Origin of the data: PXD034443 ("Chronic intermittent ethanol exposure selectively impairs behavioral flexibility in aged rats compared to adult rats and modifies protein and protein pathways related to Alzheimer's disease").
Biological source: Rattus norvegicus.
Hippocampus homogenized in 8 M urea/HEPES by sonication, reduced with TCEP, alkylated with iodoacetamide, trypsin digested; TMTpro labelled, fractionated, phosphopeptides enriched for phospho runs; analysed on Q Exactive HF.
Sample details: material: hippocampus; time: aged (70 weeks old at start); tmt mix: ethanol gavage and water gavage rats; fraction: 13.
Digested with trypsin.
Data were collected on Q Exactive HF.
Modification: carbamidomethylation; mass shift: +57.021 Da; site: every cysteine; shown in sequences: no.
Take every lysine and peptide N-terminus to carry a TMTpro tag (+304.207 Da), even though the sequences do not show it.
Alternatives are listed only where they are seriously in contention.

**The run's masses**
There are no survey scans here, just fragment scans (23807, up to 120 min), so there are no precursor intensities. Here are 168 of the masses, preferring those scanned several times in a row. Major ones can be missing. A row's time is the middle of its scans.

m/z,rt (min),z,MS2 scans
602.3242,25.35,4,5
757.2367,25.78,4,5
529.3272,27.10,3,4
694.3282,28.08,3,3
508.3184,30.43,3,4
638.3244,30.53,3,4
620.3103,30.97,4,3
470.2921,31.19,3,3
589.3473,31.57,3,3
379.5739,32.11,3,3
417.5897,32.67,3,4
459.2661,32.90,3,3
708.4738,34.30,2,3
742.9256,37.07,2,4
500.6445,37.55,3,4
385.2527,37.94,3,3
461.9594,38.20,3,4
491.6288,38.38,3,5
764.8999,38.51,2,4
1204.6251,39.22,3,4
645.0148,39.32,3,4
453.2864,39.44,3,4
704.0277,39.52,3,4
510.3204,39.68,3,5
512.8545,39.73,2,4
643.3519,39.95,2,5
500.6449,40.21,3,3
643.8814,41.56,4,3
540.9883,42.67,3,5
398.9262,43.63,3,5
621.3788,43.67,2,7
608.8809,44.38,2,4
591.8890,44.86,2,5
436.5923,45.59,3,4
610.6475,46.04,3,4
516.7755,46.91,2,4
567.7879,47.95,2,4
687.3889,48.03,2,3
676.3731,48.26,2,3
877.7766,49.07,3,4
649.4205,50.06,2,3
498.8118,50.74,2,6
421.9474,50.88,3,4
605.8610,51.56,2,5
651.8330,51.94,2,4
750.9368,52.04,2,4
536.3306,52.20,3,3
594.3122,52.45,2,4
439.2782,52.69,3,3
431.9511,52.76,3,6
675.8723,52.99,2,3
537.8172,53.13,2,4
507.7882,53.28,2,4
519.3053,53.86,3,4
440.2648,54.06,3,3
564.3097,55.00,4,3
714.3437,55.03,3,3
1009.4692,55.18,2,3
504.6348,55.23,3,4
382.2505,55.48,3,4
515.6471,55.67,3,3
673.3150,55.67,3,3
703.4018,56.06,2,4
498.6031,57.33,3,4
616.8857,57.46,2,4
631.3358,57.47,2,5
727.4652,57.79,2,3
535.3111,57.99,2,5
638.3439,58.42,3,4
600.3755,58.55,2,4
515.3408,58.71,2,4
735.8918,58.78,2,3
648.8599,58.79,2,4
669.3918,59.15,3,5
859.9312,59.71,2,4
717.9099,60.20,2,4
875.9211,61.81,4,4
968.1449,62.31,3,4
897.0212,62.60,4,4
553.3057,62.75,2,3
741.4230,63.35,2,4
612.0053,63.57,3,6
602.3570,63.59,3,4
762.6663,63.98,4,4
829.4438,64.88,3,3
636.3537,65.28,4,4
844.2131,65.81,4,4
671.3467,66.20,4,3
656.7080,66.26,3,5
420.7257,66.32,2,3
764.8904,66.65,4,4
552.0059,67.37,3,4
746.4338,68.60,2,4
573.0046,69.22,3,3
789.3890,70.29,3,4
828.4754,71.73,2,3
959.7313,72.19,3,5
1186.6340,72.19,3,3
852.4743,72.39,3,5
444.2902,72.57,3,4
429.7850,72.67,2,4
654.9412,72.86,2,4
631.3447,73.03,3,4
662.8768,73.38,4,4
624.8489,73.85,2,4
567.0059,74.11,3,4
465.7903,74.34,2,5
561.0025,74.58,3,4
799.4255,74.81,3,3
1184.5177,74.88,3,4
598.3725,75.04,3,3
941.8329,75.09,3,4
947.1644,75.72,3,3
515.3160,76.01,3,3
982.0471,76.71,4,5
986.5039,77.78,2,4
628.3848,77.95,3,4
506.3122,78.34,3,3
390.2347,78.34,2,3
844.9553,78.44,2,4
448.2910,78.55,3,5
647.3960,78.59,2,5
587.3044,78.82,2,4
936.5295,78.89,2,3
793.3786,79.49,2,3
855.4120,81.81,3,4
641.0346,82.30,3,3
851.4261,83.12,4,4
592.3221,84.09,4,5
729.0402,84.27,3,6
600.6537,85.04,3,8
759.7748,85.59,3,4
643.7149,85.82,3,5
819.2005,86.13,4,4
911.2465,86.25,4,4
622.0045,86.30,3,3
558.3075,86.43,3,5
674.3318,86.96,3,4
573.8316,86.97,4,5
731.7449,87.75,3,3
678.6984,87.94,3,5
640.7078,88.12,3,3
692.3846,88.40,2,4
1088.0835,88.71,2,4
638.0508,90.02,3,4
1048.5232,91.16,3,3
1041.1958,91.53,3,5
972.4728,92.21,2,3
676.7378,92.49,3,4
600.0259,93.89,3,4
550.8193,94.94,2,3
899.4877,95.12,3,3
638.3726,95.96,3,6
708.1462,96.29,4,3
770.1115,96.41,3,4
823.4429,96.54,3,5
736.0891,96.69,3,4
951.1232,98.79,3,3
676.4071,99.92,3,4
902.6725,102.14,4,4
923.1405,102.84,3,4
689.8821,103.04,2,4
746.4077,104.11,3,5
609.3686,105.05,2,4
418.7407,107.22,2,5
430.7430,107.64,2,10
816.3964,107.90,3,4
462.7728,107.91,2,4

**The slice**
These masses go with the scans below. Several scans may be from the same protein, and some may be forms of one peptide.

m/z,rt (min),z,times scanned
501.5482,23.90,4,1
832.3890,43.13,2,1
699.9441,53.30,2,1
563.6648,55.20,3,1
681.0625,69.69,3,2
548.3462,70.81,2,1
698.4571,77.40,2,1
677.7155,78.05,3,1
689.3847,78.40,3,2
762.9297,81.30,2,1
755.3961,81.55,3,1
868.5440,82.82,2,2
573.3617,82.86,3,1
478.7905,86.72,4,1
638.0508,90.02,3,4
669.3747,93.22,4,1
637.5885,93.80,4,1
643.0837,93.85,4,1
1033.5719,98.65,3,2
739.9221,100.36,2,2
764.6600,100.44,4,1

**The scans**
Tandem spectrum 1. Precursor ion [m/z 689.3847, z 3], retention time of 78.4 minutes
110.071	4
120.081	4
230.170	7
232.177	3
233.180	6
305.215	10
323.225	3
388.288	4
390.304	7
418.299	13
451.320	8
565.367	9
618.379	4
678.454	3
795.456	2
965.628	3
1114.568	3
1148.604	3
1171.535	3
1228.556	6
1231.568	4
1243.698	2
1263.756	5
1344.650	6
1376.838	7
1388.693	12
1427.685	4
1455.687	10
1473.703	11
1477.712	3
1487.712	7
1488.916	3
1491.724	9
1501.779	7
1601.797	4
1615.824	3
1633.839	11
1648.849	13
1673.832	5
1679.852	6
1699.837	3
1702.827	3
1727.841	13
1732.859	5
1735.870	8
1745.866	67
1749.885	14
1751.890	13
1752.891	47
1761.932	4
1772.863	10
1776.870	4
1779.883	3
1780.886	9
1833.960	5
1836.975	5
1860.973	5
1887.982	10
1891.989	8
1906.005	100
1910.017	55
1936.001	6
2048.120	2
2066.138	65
Matches:
* LFIGGLNTETNEK with a sodium ion in place of a proton (+21.982 Da) (unlocalised) (25%)
Peaks accounted for: imm. F = 120.08, whole tag = 305.22, a1 = 390.30, b1 = 418.30, y1 = 451.32, b2 = 565.37, b3 = 678.45, y4 = 795.46, y10 = 1388.69, y11 = 1501.78, b12 = 1615.82, y12 = 1648.85, precursor = 2066.14

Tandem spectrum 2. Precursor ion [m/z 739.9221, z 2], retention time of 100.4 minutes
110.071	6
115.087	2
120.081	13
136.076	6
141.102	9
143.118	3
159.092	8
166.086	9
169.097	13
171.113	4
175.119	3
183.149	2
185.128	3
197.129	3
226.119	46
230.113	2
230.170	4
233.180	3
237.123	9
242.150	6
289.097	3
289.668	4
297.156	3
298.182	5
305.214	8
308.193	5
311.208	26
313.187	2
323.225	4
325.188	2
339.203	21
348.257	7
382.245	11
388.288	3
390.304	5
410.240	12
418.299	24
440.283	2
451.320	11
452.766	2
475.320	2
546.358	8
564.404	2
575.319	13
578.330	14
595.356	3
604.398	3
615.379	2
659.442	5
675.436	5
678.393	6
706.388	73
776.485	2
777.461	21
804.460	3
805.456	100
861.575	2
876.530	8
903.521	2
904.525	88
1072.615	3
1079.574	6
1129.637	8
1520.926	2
Matches:
* ICQVVPAGLAF (99%)
Peaks accounted for: imm. F = 120.08, internal PA-CO = 141.10, internal GL-CO = 143.12, y1 = 166.09, internal PA = 169.10, internal GL = 171.11, internal LA = 185.13, internal VP = 197.13, internal PAG = 226.12, y2 = 237.12, internal AGL = 242.15, internal CQ = 289.10, whole tag = 305.21, internal AGLA = 313.19, internal VPAG = 325.19, internal PAGL = 339.20, a1 = 390.30, internal PAGLA = 410.24, b1 = 418.30, y6 = 575.32, b2 = 578.33, a3 = 678.39, b3 = 706.39, a4 = 777.46, b4 = 805.46, a5 = 876.53, b5 = 904.53, b7 = 1072.62, b8 = 1129.64

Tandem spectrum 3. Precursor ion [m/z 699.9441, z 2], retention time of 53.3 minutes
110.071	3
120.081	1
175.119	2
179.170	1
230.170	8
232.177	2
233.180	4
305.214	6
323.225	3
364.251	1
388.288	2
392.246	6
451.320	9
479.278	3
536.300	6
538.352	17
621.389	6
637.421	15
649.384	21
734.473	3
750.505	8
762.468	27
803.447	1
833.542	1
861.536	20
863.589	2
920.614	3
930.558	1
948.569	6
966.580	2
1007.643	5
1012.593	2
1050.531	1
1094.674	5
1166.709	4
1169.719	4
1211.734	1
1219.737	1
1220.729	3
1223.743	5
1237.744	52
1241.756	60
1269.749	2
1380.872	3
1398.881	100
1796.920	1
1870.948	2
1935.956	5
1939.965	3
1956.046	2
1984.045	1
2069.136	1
Matches:
* SSGLIVSK (99%)
Peaks accounted for: whole tag = 305.21, a1 = 364.25, b1 = 392.25, y1 = 451.32, b2 = 479.28, b3 = 536.30, y2 = 538.35, a4 = 621.39, y3 = 637.42, b4 = 649.38, a5 = 734.47, y4 = 750.51, b5 = 762.47, a6 = 833.54, b6 = 861.54, y5 = 863.59, y6 = 920.61, b7-H2O = 930.56, b7 = 948.57, y7 = 1007.64, precursor = 1398.88

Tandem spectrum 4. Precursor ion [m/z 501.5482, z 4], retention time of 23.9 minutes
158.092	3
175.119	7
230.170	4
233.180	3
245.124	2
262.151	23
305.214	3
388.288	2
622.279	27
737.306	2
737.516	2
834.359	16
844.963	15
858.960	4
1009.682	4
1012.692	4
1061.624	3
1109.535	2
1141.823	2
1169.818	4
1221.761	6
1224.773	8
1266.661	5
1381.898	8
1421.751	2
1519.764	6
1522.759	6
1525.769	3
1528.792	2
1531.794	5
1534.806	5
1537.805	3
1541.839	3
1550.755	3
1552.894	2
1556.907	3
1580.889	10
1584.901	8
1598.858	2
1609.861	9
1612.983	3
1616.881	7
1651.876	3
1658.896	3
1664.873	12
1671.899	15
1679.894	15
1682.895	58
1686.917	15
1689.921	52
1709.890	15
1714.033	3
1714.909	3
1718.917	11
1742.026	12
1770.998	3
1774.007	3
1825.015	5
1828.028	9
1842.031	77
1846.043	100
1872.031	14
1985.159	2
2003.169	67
Matches:
* KKPDSSGESR (99%)
Peaks accounted for: y1-NH3 = 158.09, y1 = 175.12, y2-NH3 = 245.12, y2 = 262.15, whole tag = 305.21, y6 = 622.28, y7 = 737.31, b1 = 737.52, y8 = 834.36, a2 = 1141.82, b2 = 1169.82, y9 = 1266.66, b4 = 1381.90, b7 = 1612.98, a8 = 1714.03, b8 = 1742.03, precursor = 2003.17

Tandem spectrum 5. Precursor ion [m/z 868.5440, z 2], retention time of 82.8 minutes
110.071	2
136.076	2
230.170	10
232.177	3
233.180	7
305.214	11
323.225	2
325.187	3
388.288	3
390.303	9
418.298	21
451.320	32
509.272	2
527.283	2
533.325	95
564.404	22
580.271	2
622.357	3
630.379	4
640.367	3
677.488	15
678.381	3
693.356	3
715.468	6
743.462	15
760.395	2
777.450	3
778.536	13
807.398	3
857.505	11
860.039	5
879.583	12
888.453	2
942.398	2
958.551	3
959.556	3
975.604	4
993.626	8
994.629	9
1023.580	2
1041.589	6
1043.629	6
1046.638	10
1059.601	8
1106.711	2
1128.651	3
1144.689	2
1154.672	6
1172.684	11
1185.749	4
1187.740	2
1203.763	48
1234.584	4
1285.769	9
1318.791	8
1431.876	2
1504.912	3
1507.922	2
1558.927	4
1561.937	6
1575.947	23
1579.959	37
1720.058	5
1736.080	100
Matches:
* LDPINTTLLK (99%)
Peaks accounted for: whole tag = 305.21, internal PIN = 325.19, a1 = 390.30, b1 = 418.30, y1 = 451.32, internal PINTT = 527.28, b2 = 533.33, y2 = 564.40, b3 = 630.38, internal PINTTL = 640.37, y3 = 677.49, a4 = 715.47, b4 = 743.46, y4 = 778.54, b5 = 857.51, y5 = 879.58, b6 = 958.55, b6 iso1 = 959.56, y6 = 993.63, y6 iso1 = 994.63, b7-H2O = 1041.59, b7 = 1059.60, y7 = 1106.71, a8 = 1144.69, b8-H2O = 1154.67, b8 = 1172.68, y8-H2O = 1185.75, y8 = 1203.76, b9 = 1285.77, y9 = 1318.79, precursor = 1736.08

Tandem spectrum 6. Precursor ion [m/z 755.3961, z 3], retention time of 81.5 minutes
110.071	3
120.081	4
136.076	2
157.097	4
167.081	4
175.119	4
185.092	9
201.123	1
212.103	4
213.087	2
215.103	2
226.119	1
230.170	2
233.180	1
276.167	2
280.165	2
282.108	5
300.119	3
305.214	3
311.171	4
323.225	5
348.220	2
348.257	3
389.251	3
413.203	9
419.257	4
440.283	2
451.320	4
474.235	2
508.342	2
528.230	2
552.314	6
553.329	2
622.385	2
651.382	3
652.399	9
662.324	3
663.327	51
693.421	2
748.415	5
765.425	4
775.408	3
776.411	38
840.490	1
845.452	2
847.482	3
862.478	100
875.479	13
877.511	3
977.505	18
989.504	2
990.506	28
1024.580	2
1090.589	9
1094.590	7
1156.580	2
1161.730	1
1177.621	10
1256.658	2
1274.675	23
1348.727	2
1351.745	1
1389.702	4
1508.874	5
Matches:
* NEDLVDPSLDPNVYITR (99%)
Peaks accounted for: imm. Y = 136.08, internal PS-CO = 157.10, internal PS-H2O = 167.08, y1 = 175.12, internal PS = 185.09, internal SL = 201.12, internal PN = 212.10, internal DP = 213.09, internal VD = 215.10, y2 = 276.17, internal DPS-H2O = 282.11, internal DPS = 300.12, whole tag = 305.21, internal PNV = 311.17, y3 = 389.25, internal DPSL = 413.20, b1 = 419.26, internal PNVY = 474.24, y4 = 552.31, y5 = 651.38, b3 = 663.33, a4 = 748.42, y6 = 765.43, b4 = 776.41, y7-NH3 = 845.45, a5 = 847.48, y7 = 862.48, b5 = 875.48, y8 = 977.51, b6 = 990.51, y9 = 1090.59, b8-H2O = 1156.58, y10 = 1177.62, y11-H2O = 1256.66, y11 = 1274.68, y12 = 1389.70

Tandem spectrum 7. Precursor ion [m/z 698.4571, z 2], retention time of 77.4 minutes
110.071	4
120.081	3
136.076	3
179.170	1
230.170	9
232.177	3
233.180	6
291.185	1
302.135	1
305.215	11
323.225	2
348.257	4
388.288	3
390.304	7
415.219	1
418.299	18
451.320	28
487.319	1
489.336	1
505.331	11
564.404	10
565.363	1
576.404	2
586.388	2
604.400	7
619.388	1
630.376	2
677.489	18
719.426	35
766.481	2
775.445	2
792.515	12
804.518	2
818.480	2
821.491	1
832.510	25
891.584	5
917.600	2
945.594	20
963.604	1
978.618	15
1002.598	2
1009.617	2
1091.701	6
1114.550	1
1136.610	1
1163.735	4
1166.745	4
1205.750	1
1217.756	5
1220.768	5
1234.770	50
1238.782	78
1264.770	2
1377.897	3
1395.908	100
Matches:
* LSVDLIK (99%)
Peaks accounted for: internal SVD = 302.14, whole tag = 305.22, a1 = 390.30, internal SVDL = 415.22, b1 = 418.30, y1 = 451.32, b2-H2O = 487.32, b2 = 505.33, y2 = 564.40, a3 = 576.40, b3-H2O = 586.39, b3 = 604.40, y3 = 677.49, b4 = 719.43, y4 = 792.52, a5 = 804.52, b5 = 832.51, y5 = 891.58, a6 = 917.60, b6 = 945.59, y6 = 978.62, precursor = 1395.91

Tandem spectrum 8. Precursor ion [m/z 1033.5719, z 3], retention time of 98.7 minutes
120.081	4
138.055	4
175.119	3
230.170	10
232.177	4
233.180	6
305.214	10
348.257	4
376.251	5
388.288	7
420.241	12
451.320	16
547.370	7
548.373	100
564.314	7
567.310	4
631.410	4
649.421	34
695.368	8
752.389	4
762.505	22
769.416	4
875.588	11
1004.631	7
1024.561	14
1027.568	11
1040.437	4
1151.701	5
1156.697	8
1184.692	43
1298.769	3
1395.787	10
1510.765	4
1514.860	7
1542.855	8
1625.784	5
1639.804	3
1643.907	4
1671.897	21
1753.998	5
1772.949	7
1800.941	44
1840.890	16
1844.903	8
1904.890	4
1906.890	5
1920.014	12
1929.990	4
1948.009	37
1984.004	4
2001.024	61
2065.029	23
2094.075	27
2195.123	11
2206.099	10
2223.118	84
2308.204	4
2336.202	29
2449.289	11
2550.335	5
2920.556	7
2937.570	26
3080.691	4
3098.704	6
Matches:
* DFQGKPNFEEFFEILTPK (99%)
Peaks accounted for: imm. F = 120.08, whole tag = 305.21, b1 = 420.24, y1 = 451.32, y2 = 548.37, b2 = 567.31, y3-H2O = 631.41, y3 = 649.42, b3 = 695.37, b4 = 752.39, y4 = 762.51, y5 = 875.59, y6 = 1004.63, precursor-H2O+++ = 1027.57, y7 = 1151.70, a5 = 1156.70, b5 = 1184.69, y8 = 1298.77, b7 = 1395.79, a8 = 1514.86, b8 = 1542.86, a9 = 1643.91, b9 = 1671.90, a10 = 1772.95, b10 = 1800.94, a11 = 1920.01, b11-H2O = 1929.99, b11 = 1948.01, b13-H2O = 2206.10, precursor = 3098.70

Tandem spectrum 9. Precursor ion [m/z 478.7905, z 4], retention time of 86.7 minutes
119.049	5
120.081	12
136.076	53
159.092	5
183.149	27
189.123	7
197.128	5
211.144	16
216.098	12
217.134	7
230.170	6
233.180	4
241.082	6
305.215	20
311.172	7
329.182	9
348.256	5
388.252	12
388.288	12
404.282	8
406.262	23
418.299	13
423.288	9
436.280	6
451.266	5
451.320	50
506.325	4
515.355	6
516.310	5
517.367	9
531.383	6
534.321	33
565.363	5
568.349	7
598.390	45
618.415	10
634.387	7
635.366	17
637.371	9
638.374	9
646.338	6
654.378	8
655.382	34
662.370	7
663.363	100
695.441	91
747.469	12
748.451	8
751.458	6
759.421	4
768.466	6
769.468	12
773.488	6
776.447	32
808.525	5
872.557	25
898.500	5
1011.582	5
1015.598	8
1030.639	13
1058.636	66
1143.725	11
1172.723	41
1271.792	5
Matches:
* TQEILSQLPFK (99%)
Peaks accounted for: imm. F = 120.08, internal LP-CO = 183.15, internal LP = 211.14, internal SQ = 216.10, whole tag = 305.22, internal LSQ-H2O = 311.17, internal LSQ = 329.18, b1 = 406.26, y1 = 451.32, a2 = 506.33, b2-H2O = 516.31, b2 = 534.32, y2 = 598.39, a3 = 635.37, b3-NH3 = 646.34, b3 = 663.36, y3 = 695.44, a4 = 748.45, b4-NH3 = 759.42, b4 = 776.45, y4 = 808.53

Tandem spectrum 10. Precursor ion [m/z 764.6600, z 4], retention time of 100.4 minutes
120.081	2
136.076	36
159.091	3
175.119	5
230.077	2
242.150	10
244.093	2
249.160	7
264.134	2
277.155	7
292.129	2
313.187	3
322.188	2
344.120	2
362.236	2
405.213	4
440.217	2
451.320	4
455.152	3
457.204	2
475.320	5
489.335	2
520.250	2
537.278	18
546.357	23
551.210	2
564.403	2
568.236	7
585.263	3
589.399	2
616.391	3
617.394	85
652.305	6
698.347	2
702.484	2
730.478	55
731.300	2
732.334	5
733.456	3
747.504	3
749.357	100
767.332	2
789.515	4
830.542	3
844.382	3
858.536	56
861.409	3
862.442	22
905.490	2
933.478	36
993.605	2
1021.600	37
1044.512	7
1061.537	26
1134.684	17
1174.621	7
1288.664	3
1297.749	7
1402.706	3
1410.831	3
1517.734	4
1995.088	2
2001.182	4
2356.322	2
Matches:
* GLAALQYLYLQDNNLQALPDNTFR (99%)
Peaks accounted for: imm. F = 120.08, imm. Y = 136.08, y1 = 175.12, internal DN = 230.08, internal LQ = 242.15, internal QD = 244.09, internal YL-CO = 249.16, internal QY-CO = 264.13, internal YL = 277.16, internal QY = 292.13, internal ALQ = 313.19, y2 = 322.19, internal DNN = 344.12, b1 = 362.24, internal LQY = 405.21, internal YLY = 440.22, internal DNNL = 457.20, b2 = 475.32, y4-NH3 = 520.25, y4 = 537.28, b3 = 546.36, a4 = 589.40, b4 = 617.39, y5 = 652.31, a5 = 702.48, b5 = 730.48, y6-NH3 = 732.33, y6 = 749.36, a6 = 830.54, b6 = 858.54, y7 = 862.44, y8 = 933.48, a7 = 993.61, b7 = 1021.60, y9-NH3 = 1044.51, y9 = 1061.54, b8 = 1134.68, y10 = 1174.62, y11 = 1288.66, b9 = 1297.75, y12 = 1402.71, b10 = 1410.83, y13 = 1517.73, b15 = 1995.09

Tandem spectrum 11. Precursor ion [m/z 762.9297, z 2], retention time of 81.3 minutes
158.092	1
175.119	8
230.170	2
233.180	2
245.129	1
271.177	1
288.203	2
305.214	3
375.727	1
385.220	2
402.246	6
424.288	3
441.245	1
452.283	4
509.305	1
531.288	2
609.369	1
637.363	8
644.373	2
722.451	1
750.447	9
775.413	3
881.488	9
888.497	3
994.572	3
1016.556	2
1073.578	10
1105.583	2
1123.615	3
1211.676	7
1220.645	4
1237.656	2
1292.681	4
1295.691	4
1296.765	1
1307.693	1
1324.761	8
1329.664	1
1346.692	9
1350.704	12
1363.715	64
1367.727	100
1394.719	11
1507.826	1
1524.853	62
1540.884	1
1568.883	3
Matches:
* FGQIMIENLR (99%)
Peaks accounted for: y1-NH3 = 158.09, y1 = 175.12, y2-NH3 = 271.18, y2 = 288.20, whole tag = 305.21, y3-NH3 = 385.22, y3 = 402.25, a1 = 424.29, b1 = 452.28, b2 = 509.31, y4 = 531.29, a3 = 609.37, b3 = 637.36, y5 = 644.37, a4 = 722.45, b4 = 750.45, y6 = 775.41, b5 = 881.49, y7 = 888.50, b6 = 994.57, y8 = 1016.56, y9 = 1073.58, b7 = 1123.62, b8 = 1237.66, precursor = 1524.85

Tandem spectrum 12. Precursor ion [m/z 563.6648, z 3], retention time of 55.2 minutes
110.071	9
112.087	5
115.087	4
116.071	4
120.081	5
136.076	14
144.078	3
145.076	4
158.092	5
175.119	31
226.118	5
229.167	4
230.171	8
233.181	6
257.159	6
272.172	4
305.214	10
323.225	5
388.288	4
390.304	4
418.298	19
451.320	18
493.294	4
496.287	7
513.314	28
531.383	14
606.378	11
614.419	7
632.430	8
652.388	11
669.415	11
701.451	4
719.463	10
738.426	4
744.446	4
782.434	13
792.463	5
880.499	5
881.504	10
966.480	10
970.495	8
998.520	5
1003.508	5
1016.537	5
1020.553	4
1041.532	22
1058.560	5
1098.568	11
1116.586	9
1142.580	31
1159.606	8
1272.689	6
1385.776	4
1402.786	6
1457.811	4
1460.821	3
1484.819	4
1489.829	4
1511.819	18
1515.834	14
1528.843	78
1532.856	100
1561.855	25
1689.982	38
Matches:
* LLTCVERPQLR (99%)
Peaks accounted for: imm. R-NH3 = 112.09, y1-NH3 = 158.09, y1 = 175.12, y4++ = 257.16, whole tag = 305.21, a1 = 390.30, b1 = 418.30, y4-NH3 = 496.29, y4 = 513.31, b2 = 531.38, b3-H2O = 614.42, b3 = 632.43, y5-NH3 = 652.39, y5 = 669.42, b4 = 792.46, y7-NH3 = 880.50

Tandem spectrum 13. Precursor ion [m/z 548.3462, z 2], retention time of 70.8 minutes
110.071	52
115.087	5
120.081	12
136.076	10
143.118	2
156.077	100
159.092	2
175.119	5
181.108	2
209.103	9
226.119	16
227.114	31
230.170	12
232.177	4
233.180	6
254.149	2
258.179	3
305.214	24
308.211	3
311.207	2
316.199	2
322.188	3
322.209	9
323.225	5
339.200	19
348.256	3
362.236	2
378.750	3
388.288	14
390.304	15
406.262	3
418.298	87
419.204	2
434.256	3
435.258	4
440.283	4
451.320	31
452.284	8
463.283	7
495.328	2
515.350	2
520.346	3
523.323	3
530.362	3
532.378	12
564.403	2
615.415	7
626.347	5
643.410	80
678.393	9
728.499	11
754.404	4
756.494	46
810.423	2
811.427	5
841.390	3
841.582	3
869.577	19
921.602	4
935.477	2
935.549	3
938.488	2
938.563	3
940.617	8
Matches:
* LPQILAH (98%)
Peaks accounted for: imm. H = 110.07, y1 = 156.08, y2-H2O = 209.10, internal PQ = 226.12, y2 = 227.11, whole tag = 305.21, y3-H2O = 322.19, internal PQI = 339.20, a1 = 390.30, b1 = 418.30, internal PQIL = 452.28, b2 = 515.35, internal PQILA = 523.32, a3 = 615.42, b3 = 643.41, y6 = 678.39, a4 = 728.50, b4 = 756.49, a5 = 841.58, b5 = 869.58, b6 = 940.62

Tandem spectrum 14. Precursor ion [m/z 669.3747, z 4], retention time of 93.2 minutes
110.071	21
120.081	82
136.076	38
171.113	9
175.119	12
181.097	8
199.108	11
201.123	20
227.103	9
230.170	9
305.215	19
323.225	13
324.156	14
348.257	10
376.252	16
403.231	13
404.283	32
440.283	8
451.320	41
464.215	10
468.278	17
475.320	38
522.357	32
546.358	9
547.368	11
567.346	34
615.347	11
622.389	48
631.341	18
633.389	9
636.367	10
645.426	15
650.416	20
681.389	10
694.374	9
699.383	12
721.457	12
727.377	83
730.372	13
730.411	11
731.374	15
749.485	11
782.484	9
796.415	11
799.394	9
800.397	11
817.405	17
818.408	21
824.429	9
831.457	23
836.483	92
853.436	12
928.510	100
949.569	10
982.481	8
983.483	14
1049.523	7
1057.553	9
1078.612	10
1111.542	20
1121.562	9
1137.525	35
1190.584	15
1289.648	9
Matches:
* VYCPPEASVLLASYAVQAK (99%)
Peaks accounted for: imm. Y = 136.08, whole tag = 305.22, internal PPE = 324.16, b1 = 404.28, y1 = 451.32, y2 = 522.36, b2 = 567.35, y3-NH3 = 633.39, y3 = 650.42, a3 = 699.38, b3 = 727.38, y4 = 749.49, b4 = 824.43, b7 = 1121.56, b8-H2O = 1190.58, b9-H2O = 1289.65

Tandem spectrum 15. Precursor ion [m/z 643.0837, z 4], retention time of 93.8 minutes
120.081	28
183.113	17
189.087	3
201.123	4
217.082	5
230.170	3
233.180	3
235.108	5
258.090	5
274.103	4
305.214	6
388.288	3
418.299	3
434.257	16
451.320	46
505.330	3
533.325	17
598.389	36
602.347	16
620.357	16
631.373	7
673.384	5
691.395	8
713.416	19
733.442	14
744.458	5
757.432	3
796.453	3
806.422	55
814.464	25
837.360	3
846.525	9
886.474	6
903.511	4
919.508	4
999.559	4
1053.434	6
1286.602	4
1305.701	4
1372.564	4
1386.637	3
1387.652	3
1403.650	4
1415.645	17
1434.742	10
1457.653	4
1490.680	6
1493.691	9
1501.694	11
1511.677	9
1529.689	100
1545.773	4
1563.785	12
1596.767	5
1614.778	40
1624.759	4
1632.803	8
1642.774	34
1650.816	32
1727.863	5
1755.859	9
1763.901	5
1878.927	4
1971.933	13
Matches:
* EVSADLSEEENLLTDFK and a sodium ion in place of a proton (+21.982 Da), position not fixed by the fragments (90%)
Peaks accounted for: imm. F = 120.08, internal LS-H2O = 183.11, internal TD-CO = 189.09, internal LS = 201.12, internal TD = 217.08, internal SAD = 274.10, whole tag = 305.21, b1 = 434.26, y1 = 451.32, a2 = 505.33, b2 = 533.33, y2 = 598.39, b3-H2O = 602.35, b3 = 620.36, b4-H2O = 673.38, b4 = 691.40, y3 = 713.42, y4-H2O = 796.45, b5 = 806.42, y4 = 814.46, b6 = 919.51, b9 = 1286.60, a10 = 1387.65, b10 = 1415.65, a11 = 1501.69, b11-H2O = 1511.68, b11 = 1529.69, y10-H2O = 1545.77, y10 = 1563.79, a12 = 1614.78, b12-H2O = 1624.76, y11-H2O = 1632.80, b12 = 1642.77, y11 = 1650.82, a13 = 1727.86, b13 = 1755.86, y12 = 1763.90, y13 = 1878.93, b15 = 1971.93

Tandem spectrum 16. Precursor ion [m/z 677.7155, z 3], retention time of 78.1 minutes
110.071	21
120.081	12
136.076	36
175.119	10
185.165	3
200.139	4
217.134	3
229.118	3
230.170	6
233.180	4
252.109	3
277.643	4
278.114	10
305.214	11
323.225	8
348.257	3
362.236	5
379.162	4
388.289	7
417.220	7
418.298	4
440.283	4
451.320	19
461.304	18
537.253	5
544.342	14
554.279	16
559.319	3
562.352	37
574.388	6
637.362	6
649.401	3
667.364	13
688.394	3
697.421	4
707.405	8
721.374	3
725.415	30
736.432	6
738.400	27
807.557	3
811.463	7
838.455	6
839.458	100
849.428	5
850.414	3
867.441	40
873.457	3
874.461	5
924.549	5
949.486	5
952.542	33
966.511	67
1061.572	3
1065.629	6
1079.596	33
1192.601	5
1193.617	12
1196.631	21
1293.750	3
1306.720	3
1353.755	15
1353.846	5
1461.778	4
Matches:
* GVTYNIIVEALHNQR (99%)
Peaks accounted for: imm. H = 110.07, imm. Y = 136.08, y1 = 175.12, internal VE = 229.12, internal HN = 252.11, y4++ = 277.64, internal YN = 278.11, whole tag = 305.21, b1 = 362.24, internal TYN = 379.16, y3 = 417.22, b2 = 461.30, y4-NH3 = 537.25, b3-H2O = 544.34, y4 = 554.28, b3 = 562.35, y5 = 667.36, a4 = 697.42, b4-H2O = 707.41, y6-NH3 = 721.37, b4 = 725.42, y6 = 738.40, a5 = 811.46, b5 = 839.46, y7-H2O = 849.43, y7-NH3 = 850.41, y7 = 867.44, a6 = 924.55, y8-NH3 = 949.49, b6 = 952.54, y8 = 966.51, b7 = 1065.63, y9 = 1079.60, y11 = 1306.72

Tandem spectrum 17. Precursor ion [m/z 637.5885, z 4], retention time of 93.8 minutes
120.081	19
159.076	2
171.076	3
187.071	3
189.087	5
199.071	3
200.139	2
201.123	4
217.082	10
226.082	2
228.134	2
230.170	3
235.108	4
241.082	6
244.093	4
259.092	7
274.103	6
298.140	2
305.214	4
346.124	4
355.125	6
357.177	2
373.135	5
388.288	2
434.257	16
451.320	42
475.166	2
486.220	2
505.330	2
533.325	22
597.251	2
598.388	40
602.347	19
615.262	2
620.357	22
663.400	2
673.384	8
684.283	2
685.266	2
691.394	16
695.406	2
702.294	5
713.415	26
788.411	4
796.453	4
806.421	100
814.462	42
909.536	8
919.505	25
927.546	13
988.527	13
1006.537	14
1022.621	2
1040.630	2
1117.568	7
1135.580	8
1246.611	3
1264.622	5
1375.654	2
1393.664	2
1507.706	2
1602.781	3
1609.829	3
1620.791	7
Relative to scan 15, the neutral mass is about 21.98 Da lighter. The peaks in common include that scan's b3, b4, b5, b6, y1, y2, y3 and y4. Moved by the same mass: scan 15's b9 to 1264.62, b10 to 1393.66, b11 to 1507.71, b12 to 1620.79.
Matches:
* EVSADLSEEENLLTDFK (99%)
Peaks accounted for: imm. F = 120.08, internal SA = 159.08, internal AD = 187.07, internal SE-CO = 189.09, internal SE-H2O = 199.07, internal NL-CO = 200.14, internal LS = 201.12, internal SE = 217.08, internal EN-H2O = 226.08, internal NL = 228.13, internal EE-H2O = 241.08, internal EN = 244.09, internal EE = 259.09, internal SAD = 274.10, whole tag = 305.21, internal SEE = 346.12, internal EEN-H2O = 355.13, internal ENL = 357.18, internal EEN = 373.14, b1 = 434.26, y1 = 451.32, internal SEEE = 475.17, internal EENL = 486.22, a2 = 505.33, b2 = 533.33, y2 = 598.39, b3-H2O = 602.35, b3 = 620.36, a4 = 663.40, b4-H2O = 673.38, b4 = 691.39, y3-H2O = 695.41, y3 = 713.42, b5-H2O = 788.41, y4-H2O = 796.45, b5 = 806.42, y4 = 814.46, y5-H2O = 909.54, b6 = 919.51, y5 = 927.55, b7-H2O = 988.53, b7 = 1006.54, y6-H2O = 1022.62, y6 = 1040.63, b8-H2O = 1117.57, b8 = 1135.58, b9-H2O = 1246.61, b9 = 1264.62, b10-H2O = 1375.65, b10 = 1393.66, b11 = 1507.71, b12-H2O = 1602.78, b12 = 1620.79

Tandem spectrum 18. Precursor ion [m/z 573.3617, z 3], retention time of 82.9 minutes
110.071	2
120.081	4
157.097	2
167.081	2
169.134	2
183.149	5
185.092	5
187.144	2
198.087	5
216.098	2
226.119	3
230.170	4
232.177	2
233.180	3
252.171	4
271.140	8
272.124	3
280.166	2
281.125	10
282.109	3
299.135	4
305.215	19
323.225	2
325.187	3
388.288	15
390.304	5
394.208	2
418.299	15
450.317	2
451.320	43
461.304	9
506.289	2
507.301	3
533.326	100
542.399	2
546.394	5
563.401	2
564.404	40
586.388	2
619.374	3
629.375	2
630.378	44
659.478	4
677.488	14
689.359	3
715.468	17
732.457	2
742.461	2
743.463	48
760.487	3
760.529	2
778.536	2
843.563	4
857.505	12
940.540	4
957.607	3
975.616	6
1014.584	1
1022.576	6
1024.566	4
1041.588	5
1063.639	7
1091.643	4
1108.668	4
Compared with scan 5, this peptide measures about 18.01 Da lighter. The peaks in common include that scan's b2, b3, b4, b5, y1, y2, y3 and y4. Shifted by that mass: that scan's b6 to 940.54, b7 to 1041.59, y6 to 975.62.
Matches:
* LDPINT[-18.0106]TLLK (80%)
* LDPINTT[-18.0106]LLK (10%)
Peaks accounted for under the best match: internal T[-18.0106]T-CO = 157.10, internal T[-18.0106]T-H2O = 167.08, internal T[-18.0106]T = 185.09, internal NT[-18.0106] = 198.09, internal NT[-18.0106]T-H2O = 281.13, internal NT[-18.0106]T = 299.14, whole tag = 305.22, internal PIN = 325.19, a1 = 390.30, b1 = 418.30, y1 = 451.32, b2 = 533.33, y2-H2O = 546.39, y2 = 564.40, b3 = 630.38, y3-H2O = 659.48, y3 = 677.49, a4 = 715.47, b4 = 743.46, y4-H2O = 760.53, y4 = 778.54, y5-H2O = 843.56, b5 = 857.51, b6 = 940.54, y6-H2O = 957.61, y6 = 975.62, b7-NH3 = 1024.57, b7 = 1041.59

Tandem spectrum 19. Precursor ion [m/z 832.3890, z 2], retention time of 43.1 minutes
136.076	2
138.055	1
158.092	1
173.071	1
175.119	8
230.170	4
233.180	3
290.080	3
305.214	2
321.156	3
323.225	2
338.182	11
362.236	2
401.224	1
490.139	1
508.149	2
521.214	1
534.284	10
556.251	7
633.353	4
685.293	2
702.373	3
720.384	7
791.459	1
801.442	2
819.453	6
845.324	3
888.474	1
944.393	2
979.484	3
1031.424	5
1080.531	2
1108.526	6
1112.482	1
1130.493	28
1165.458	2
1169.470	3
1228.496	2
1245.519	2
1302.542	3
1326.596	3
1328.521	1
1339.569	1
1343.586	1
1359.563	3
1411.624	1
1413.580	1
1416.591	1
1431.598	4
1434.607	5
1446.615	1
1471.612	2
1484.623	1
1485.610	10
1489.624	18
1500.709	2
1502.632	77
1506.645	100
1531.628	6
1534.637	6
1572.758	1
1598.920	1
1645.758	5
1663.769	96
Matches:
* GGDVSVCEW[+31.9898]YR (90%)
Peaks accounted for: imm. Y = 136.08, y1-NH3 = 158.09, y1 = 175.12, whole tag = 305.21, y2-NH3 = 321.16, y2 = 338.18, b1 = 362.24, internal CEW[+31.9898]-H2O = 490.14, internal CEW[+31.9898] = 508.15, b3 = 534.28, y3 = 556.25, b4 = 633.35, y4 = 685.29, b5-H2O = 702.37, b5 = 720.38, a6 = 791.46, b6-H2O = 801.44, b6 = 819.45, y5 = 845.32, y6 = 944.39, b7 = 979.48, y7 = 1031.42, a8 = 1080.53, b8 = 1108.53, y8-H2O = 1112.48, y8 = 1130.49, y9-NH3 = 1228.50, y9 = 1245.52, y10 = 1302.54, b9 = 1326.60, precursor = 1663.77

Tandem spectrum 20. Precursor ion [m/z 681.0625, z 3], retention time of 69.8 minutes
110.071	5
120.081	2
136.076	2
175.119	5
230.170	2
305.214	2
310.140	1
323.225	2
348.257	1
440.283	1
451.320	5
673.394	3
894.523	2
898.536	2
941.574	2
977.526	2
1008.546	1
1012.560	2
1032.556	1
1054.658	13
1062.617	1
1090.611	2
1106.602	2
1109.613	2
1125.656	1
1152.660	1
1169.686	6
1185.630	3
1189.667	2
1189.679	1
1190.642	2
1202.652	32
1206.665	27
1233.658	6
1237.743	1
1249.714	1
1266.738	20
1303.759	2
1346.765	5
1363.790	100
Matches: not identified

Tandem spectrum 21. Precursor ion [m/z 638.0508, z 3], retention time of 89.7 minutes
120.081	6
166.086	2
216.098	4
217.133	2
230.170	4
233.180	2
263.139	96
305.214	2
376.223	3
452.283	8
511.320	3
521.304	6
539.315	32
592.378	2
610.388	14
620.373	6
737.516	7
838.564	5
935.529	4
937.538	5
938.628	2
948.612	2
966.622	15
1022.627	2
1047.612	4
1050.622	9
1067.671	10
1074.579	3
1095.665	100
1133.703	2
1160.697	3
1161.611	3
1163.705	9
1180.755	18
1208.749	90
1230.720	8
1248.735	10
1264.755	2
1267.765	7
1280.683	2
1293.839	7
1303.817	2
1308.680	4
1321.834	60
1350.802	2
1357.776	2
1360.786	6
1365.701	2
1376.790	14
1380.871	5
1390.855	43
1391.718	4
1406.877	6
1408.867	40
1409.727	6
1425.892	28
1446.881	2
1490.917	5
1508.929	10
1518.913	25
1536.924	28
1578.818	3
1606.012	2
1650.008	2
Matches:
* KTQEILSQLPF (99%)
Peaks accounted for: imm. F = 120.08, y1 = 166.09, internal SQ = 216.10, y2 = 263.14, whole tag = 305.21, y3 = 376.22, b1 = 737.52, b2 = 838.56, a3 = 938.63, b3-H2O = 948.61, b3 = 966.62, a4 = 1067.67, y9 = 1074.58, b4 = 1095.67, a5 = 1180.76, b5 = 1208.75, a6 = 1293.84, b6-H2O = 1303.82, b6 = 1321.83, a7 = 1380.87, b7-H2O = 1390.86, b7 = 1408.87, a8 = 1508.93, b8-H2O = 1518.91, b8 = 1536.92, b9 = 1650.01

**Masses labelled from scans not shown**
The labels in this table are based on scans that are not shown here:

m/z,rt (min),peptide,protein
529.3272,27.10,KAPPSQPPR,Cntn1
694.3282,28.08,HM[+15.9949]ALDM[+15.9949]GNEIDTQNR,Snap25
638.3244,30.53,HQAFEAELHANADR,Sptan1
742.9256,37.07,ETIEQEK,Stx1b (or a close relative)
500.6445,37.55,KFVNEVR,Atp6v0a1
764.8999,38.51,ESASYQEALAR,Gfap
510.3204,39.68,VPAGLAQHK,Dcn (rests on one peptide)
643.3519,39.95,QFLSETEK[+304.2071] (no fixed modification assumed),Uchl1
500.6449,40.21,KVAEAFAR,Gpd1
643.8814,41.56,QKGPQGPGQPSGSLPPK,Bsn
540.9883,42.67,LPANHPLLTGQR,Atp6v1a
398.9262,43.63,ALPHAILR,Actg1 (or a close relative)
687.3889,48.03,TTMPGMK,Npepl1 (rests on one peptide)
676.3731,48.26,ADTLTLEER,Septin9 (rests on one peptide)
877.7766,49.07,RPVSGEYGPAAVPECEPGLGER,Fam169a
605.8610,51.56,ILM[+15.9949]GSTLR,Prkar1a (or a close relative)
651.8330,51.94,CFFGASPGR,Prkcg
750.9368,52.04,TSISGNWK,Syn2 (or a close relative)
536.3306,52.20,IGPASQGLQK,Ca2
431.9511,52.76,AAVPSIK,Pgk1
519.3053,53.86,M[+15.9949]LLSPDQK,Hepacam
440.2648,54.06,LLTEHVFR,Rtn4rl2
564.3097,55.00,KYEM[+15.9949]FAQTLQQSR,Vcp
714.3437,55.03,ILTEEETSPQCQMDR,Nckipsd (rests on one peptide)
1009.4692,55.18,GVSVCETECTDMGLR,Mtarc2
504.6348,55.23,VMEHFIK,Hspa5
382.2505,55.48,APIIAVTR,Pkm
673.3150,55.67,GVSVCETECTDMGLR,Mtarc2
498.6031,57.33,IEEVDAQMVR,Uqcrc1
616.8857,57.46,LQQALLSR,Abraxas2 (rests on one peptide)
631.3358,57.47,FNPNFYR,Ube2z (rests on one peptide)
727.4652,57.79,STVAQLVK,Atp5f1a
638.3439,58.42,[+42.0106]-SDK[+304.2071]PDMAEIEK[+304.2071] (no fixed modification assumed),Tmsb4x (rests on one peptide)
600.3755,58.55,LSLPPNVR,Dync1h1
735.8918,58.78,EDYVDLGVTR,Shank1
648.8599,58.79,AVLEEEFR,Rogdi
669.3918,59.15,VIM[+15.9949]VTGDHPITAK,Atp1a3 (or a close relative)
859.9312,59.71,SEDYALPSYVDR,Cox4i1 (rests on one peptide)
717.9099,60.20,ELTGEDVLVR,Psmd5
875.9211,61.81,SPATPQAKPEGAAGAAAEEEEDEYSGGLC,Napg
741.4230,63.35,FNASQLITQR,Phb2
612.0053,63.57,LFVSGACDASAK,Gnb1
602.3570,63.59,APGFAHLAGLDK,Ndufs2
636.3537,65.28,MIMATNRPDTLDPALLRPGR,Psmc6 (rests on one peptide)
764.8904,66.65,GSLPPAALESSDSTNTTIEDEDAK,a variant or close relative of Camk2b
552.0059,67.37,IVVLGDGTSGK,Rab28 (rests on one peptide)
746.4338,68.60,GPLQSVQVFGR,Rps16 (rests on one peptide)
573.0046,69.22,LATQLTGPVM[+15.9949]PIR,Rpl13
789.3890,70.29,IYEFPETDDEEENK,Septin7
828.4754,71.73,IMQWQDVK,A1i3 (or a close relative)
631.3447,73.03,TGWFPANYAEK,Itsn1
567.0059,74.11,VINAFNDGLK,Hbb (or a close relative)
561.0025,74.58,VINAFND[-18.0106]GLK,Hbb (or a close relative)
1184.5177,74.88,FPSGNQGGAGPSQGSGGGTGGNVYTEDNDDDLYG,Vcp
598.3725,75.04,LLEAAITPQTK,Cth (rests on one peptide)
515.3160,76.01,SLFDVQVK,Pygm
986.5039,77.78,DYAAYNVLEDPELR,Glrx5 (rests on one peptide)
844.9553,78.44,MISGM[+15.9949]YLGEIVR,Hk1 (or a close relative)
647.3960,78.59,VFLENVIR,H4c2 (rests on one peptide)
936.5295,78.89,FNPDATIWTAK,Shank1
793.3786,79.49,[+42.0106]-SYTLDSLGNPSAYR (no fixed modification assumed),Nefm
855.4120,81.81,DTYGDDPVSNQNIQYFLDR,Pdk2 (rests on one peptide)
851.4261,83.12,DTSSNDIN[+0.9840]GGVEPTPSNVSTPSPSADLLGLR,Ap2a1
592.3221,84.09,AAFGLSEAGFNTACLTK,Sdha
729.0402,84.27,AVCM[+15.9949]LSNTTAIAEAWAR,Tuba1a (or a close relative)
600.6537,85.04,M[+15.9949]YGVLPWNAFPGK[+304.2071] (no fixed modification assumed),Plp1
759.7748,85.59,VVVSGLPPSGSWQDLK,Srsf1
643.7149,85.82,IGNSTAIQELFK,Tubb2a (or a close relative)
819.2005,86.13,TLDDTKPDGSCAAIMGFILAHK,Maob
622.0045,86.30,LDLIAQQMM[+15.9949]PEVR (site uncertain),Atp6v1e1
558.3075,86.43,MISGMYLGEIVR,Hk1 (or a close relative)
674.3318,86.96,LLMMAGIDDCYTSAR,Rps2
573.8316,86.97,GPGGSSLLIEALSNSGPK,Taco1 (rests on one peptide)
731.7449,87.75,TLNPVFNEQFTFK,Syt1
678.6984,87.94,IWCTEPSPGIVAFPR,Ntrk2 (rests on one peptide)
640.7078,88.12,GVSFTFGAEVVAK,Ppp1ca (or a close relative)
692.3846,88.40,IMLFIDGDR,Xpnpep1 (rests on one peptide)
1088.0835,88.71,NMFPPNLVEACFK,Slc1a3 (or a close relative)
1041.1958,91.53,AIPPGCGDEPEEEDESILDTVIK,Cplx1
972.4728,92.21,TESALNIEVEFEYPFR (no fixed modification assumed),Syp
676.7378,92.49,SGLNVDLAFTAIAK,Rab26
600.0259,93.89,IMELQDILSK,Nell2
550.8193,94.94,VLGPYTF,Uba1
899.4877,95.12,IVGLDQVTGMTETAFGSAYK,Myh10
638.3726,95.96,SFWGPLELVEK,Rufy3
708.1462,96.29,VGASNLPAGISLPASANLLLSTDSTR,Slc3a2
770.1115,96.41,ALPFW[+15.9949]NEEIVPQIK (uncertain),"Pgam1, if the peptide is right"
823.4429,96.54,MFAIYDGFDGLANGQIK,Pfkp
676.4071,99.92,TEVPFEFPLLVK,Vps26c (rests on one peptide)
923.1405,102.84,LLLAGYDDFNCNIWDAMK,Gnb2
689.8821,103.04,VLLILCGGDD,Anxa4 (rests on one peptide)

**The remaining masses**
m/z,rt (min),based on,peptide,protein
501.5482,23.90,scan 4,KKPDSSGESR,Eif3c
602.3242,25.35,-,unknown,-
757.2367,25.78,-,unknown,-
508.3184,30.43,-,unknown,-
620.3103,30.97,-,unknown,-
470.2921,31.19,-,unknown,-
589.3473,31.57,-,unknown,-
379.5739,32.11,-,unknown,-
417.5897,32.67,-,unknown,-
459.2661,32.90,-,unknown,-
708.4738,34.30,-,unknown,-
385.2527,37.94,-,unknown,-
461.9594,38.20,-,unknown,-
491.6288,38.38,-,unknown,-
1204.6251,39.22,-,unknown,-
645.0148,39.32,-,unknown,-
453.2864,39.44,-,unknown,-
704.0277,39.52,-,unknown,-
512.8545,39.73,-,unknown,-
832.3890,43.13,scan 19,GGDVSVCEW[+31.9898]YR,Cox6b1
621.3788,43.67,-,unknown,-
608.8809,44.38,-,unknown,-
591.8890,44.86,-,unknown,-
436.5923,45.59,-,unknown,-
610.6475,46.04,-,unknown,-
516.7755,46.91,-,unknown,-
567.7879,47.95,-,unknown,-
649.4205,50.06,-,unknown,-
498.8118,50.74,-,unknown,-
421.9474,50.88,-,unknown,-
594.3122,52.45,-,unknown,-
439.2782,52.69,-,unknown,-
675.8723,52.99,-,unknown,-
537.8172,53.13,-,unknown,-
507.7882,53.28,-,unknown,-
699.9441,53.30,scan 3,SSGLIVSK,Dpp9
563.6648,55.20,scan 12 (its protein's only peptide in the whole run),LLTCVERPQLR,Ppp6r1 (rests on one peptide)
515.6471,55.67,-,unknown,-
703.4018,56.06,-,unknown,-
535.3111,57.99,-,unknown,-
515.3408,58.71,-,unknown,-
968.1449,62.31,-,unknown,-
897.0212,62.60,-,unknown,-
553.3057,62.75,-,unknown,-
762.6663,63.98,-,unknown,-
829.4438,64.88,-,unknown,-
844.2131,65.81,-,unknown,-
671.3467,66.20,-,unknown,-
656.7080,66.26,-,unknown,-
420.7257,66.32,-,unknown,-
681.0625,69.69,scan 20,unknown,-
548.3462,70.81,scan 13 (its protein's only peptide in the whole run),LPQILAH,Qng1 (rests on one peptide)
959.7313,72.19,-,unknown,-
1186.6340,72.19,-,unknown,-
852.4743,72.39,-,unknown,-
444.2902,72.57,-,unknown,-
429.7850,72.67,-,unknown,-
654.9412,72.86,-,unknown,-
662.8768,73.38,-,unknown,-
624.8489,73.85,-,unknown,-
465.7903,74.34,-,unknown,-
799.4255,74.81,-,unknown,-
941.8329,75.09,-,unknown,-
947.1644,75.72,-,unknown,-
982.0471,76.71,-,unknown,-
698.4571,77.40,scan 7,LSVDLIK,Dyrk1a
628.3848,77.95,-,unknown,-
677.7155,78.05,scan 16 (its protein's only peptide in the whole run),GVTYNIIVEALHNQR,Fn1 (rests on one peptide)
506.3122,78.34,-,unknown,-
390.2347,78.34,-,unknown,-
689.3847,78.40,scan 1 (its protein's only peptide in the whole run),LFIGGLNTETNEK + a sodium ion in place of a proton (+21.982 Da) (site open) (only a guess),"Rbmx (or a close relative), if the peptide is right (rests on one peptide)"
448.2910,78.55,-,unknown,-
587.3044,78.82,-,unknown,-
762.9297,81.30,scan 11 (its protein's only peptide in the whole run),FGQIMIENLR,Lcmt1 (rests on one peptide)
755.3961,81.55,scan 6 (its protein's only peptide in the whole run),NEDLVDPSLDPNVYITR,Unc5a (rests on one peptide)
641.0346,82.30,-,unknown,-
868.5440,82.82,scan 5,LDPINTTLLK,Ndrg3
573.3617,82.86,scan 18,LDPINT[-18.0106]TLLK (site uncertain),Ndrg3
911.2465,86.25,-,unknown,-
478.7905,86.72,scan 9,TQEILSQLPFK,Glrx
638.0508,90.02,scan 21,KTQEILSQLPF,Glrx
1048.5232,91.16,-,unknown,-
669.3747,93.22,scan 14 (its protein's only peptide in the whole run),VYCPPEASVLLASYAVQAK,Nf2 (rests on one peptide)
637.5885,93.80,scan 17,EVSADLSEEENLLTDFK,Ptprz1
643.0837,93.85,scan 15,"EVSADLSEEENLLTDFK, carrying a sodium ion in place of a proton (+21.982 Da) at an undetermined site",Ptprz1
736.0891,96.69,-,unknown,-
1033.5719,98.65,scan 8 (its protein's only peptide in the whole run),DFQGKPNFEEFFEILTPK,Gucy1a1 (rests on one peptide)
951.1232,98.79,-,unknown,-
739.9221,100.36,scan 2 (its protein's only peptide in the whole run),ICQVVPAGLAF,Paqr8 (rests on one peptide)
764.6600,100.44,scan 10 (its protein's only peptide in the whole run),GLAALQYLYLQDNNLQALPDNTFR,Rtn4r (rests on one peptide)
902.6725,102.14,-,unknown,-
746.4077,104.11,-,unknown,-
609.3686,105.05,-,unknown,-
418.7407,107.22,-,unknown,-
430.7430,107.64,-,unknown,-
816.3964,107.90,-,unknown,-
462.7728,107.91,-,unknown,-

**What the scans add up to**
- Scans 9 and 21: 2 peptides of Glutaredoxin-1 (Glrx, Q9ESH6). These scans cover residues 28-39 of its 107 residues.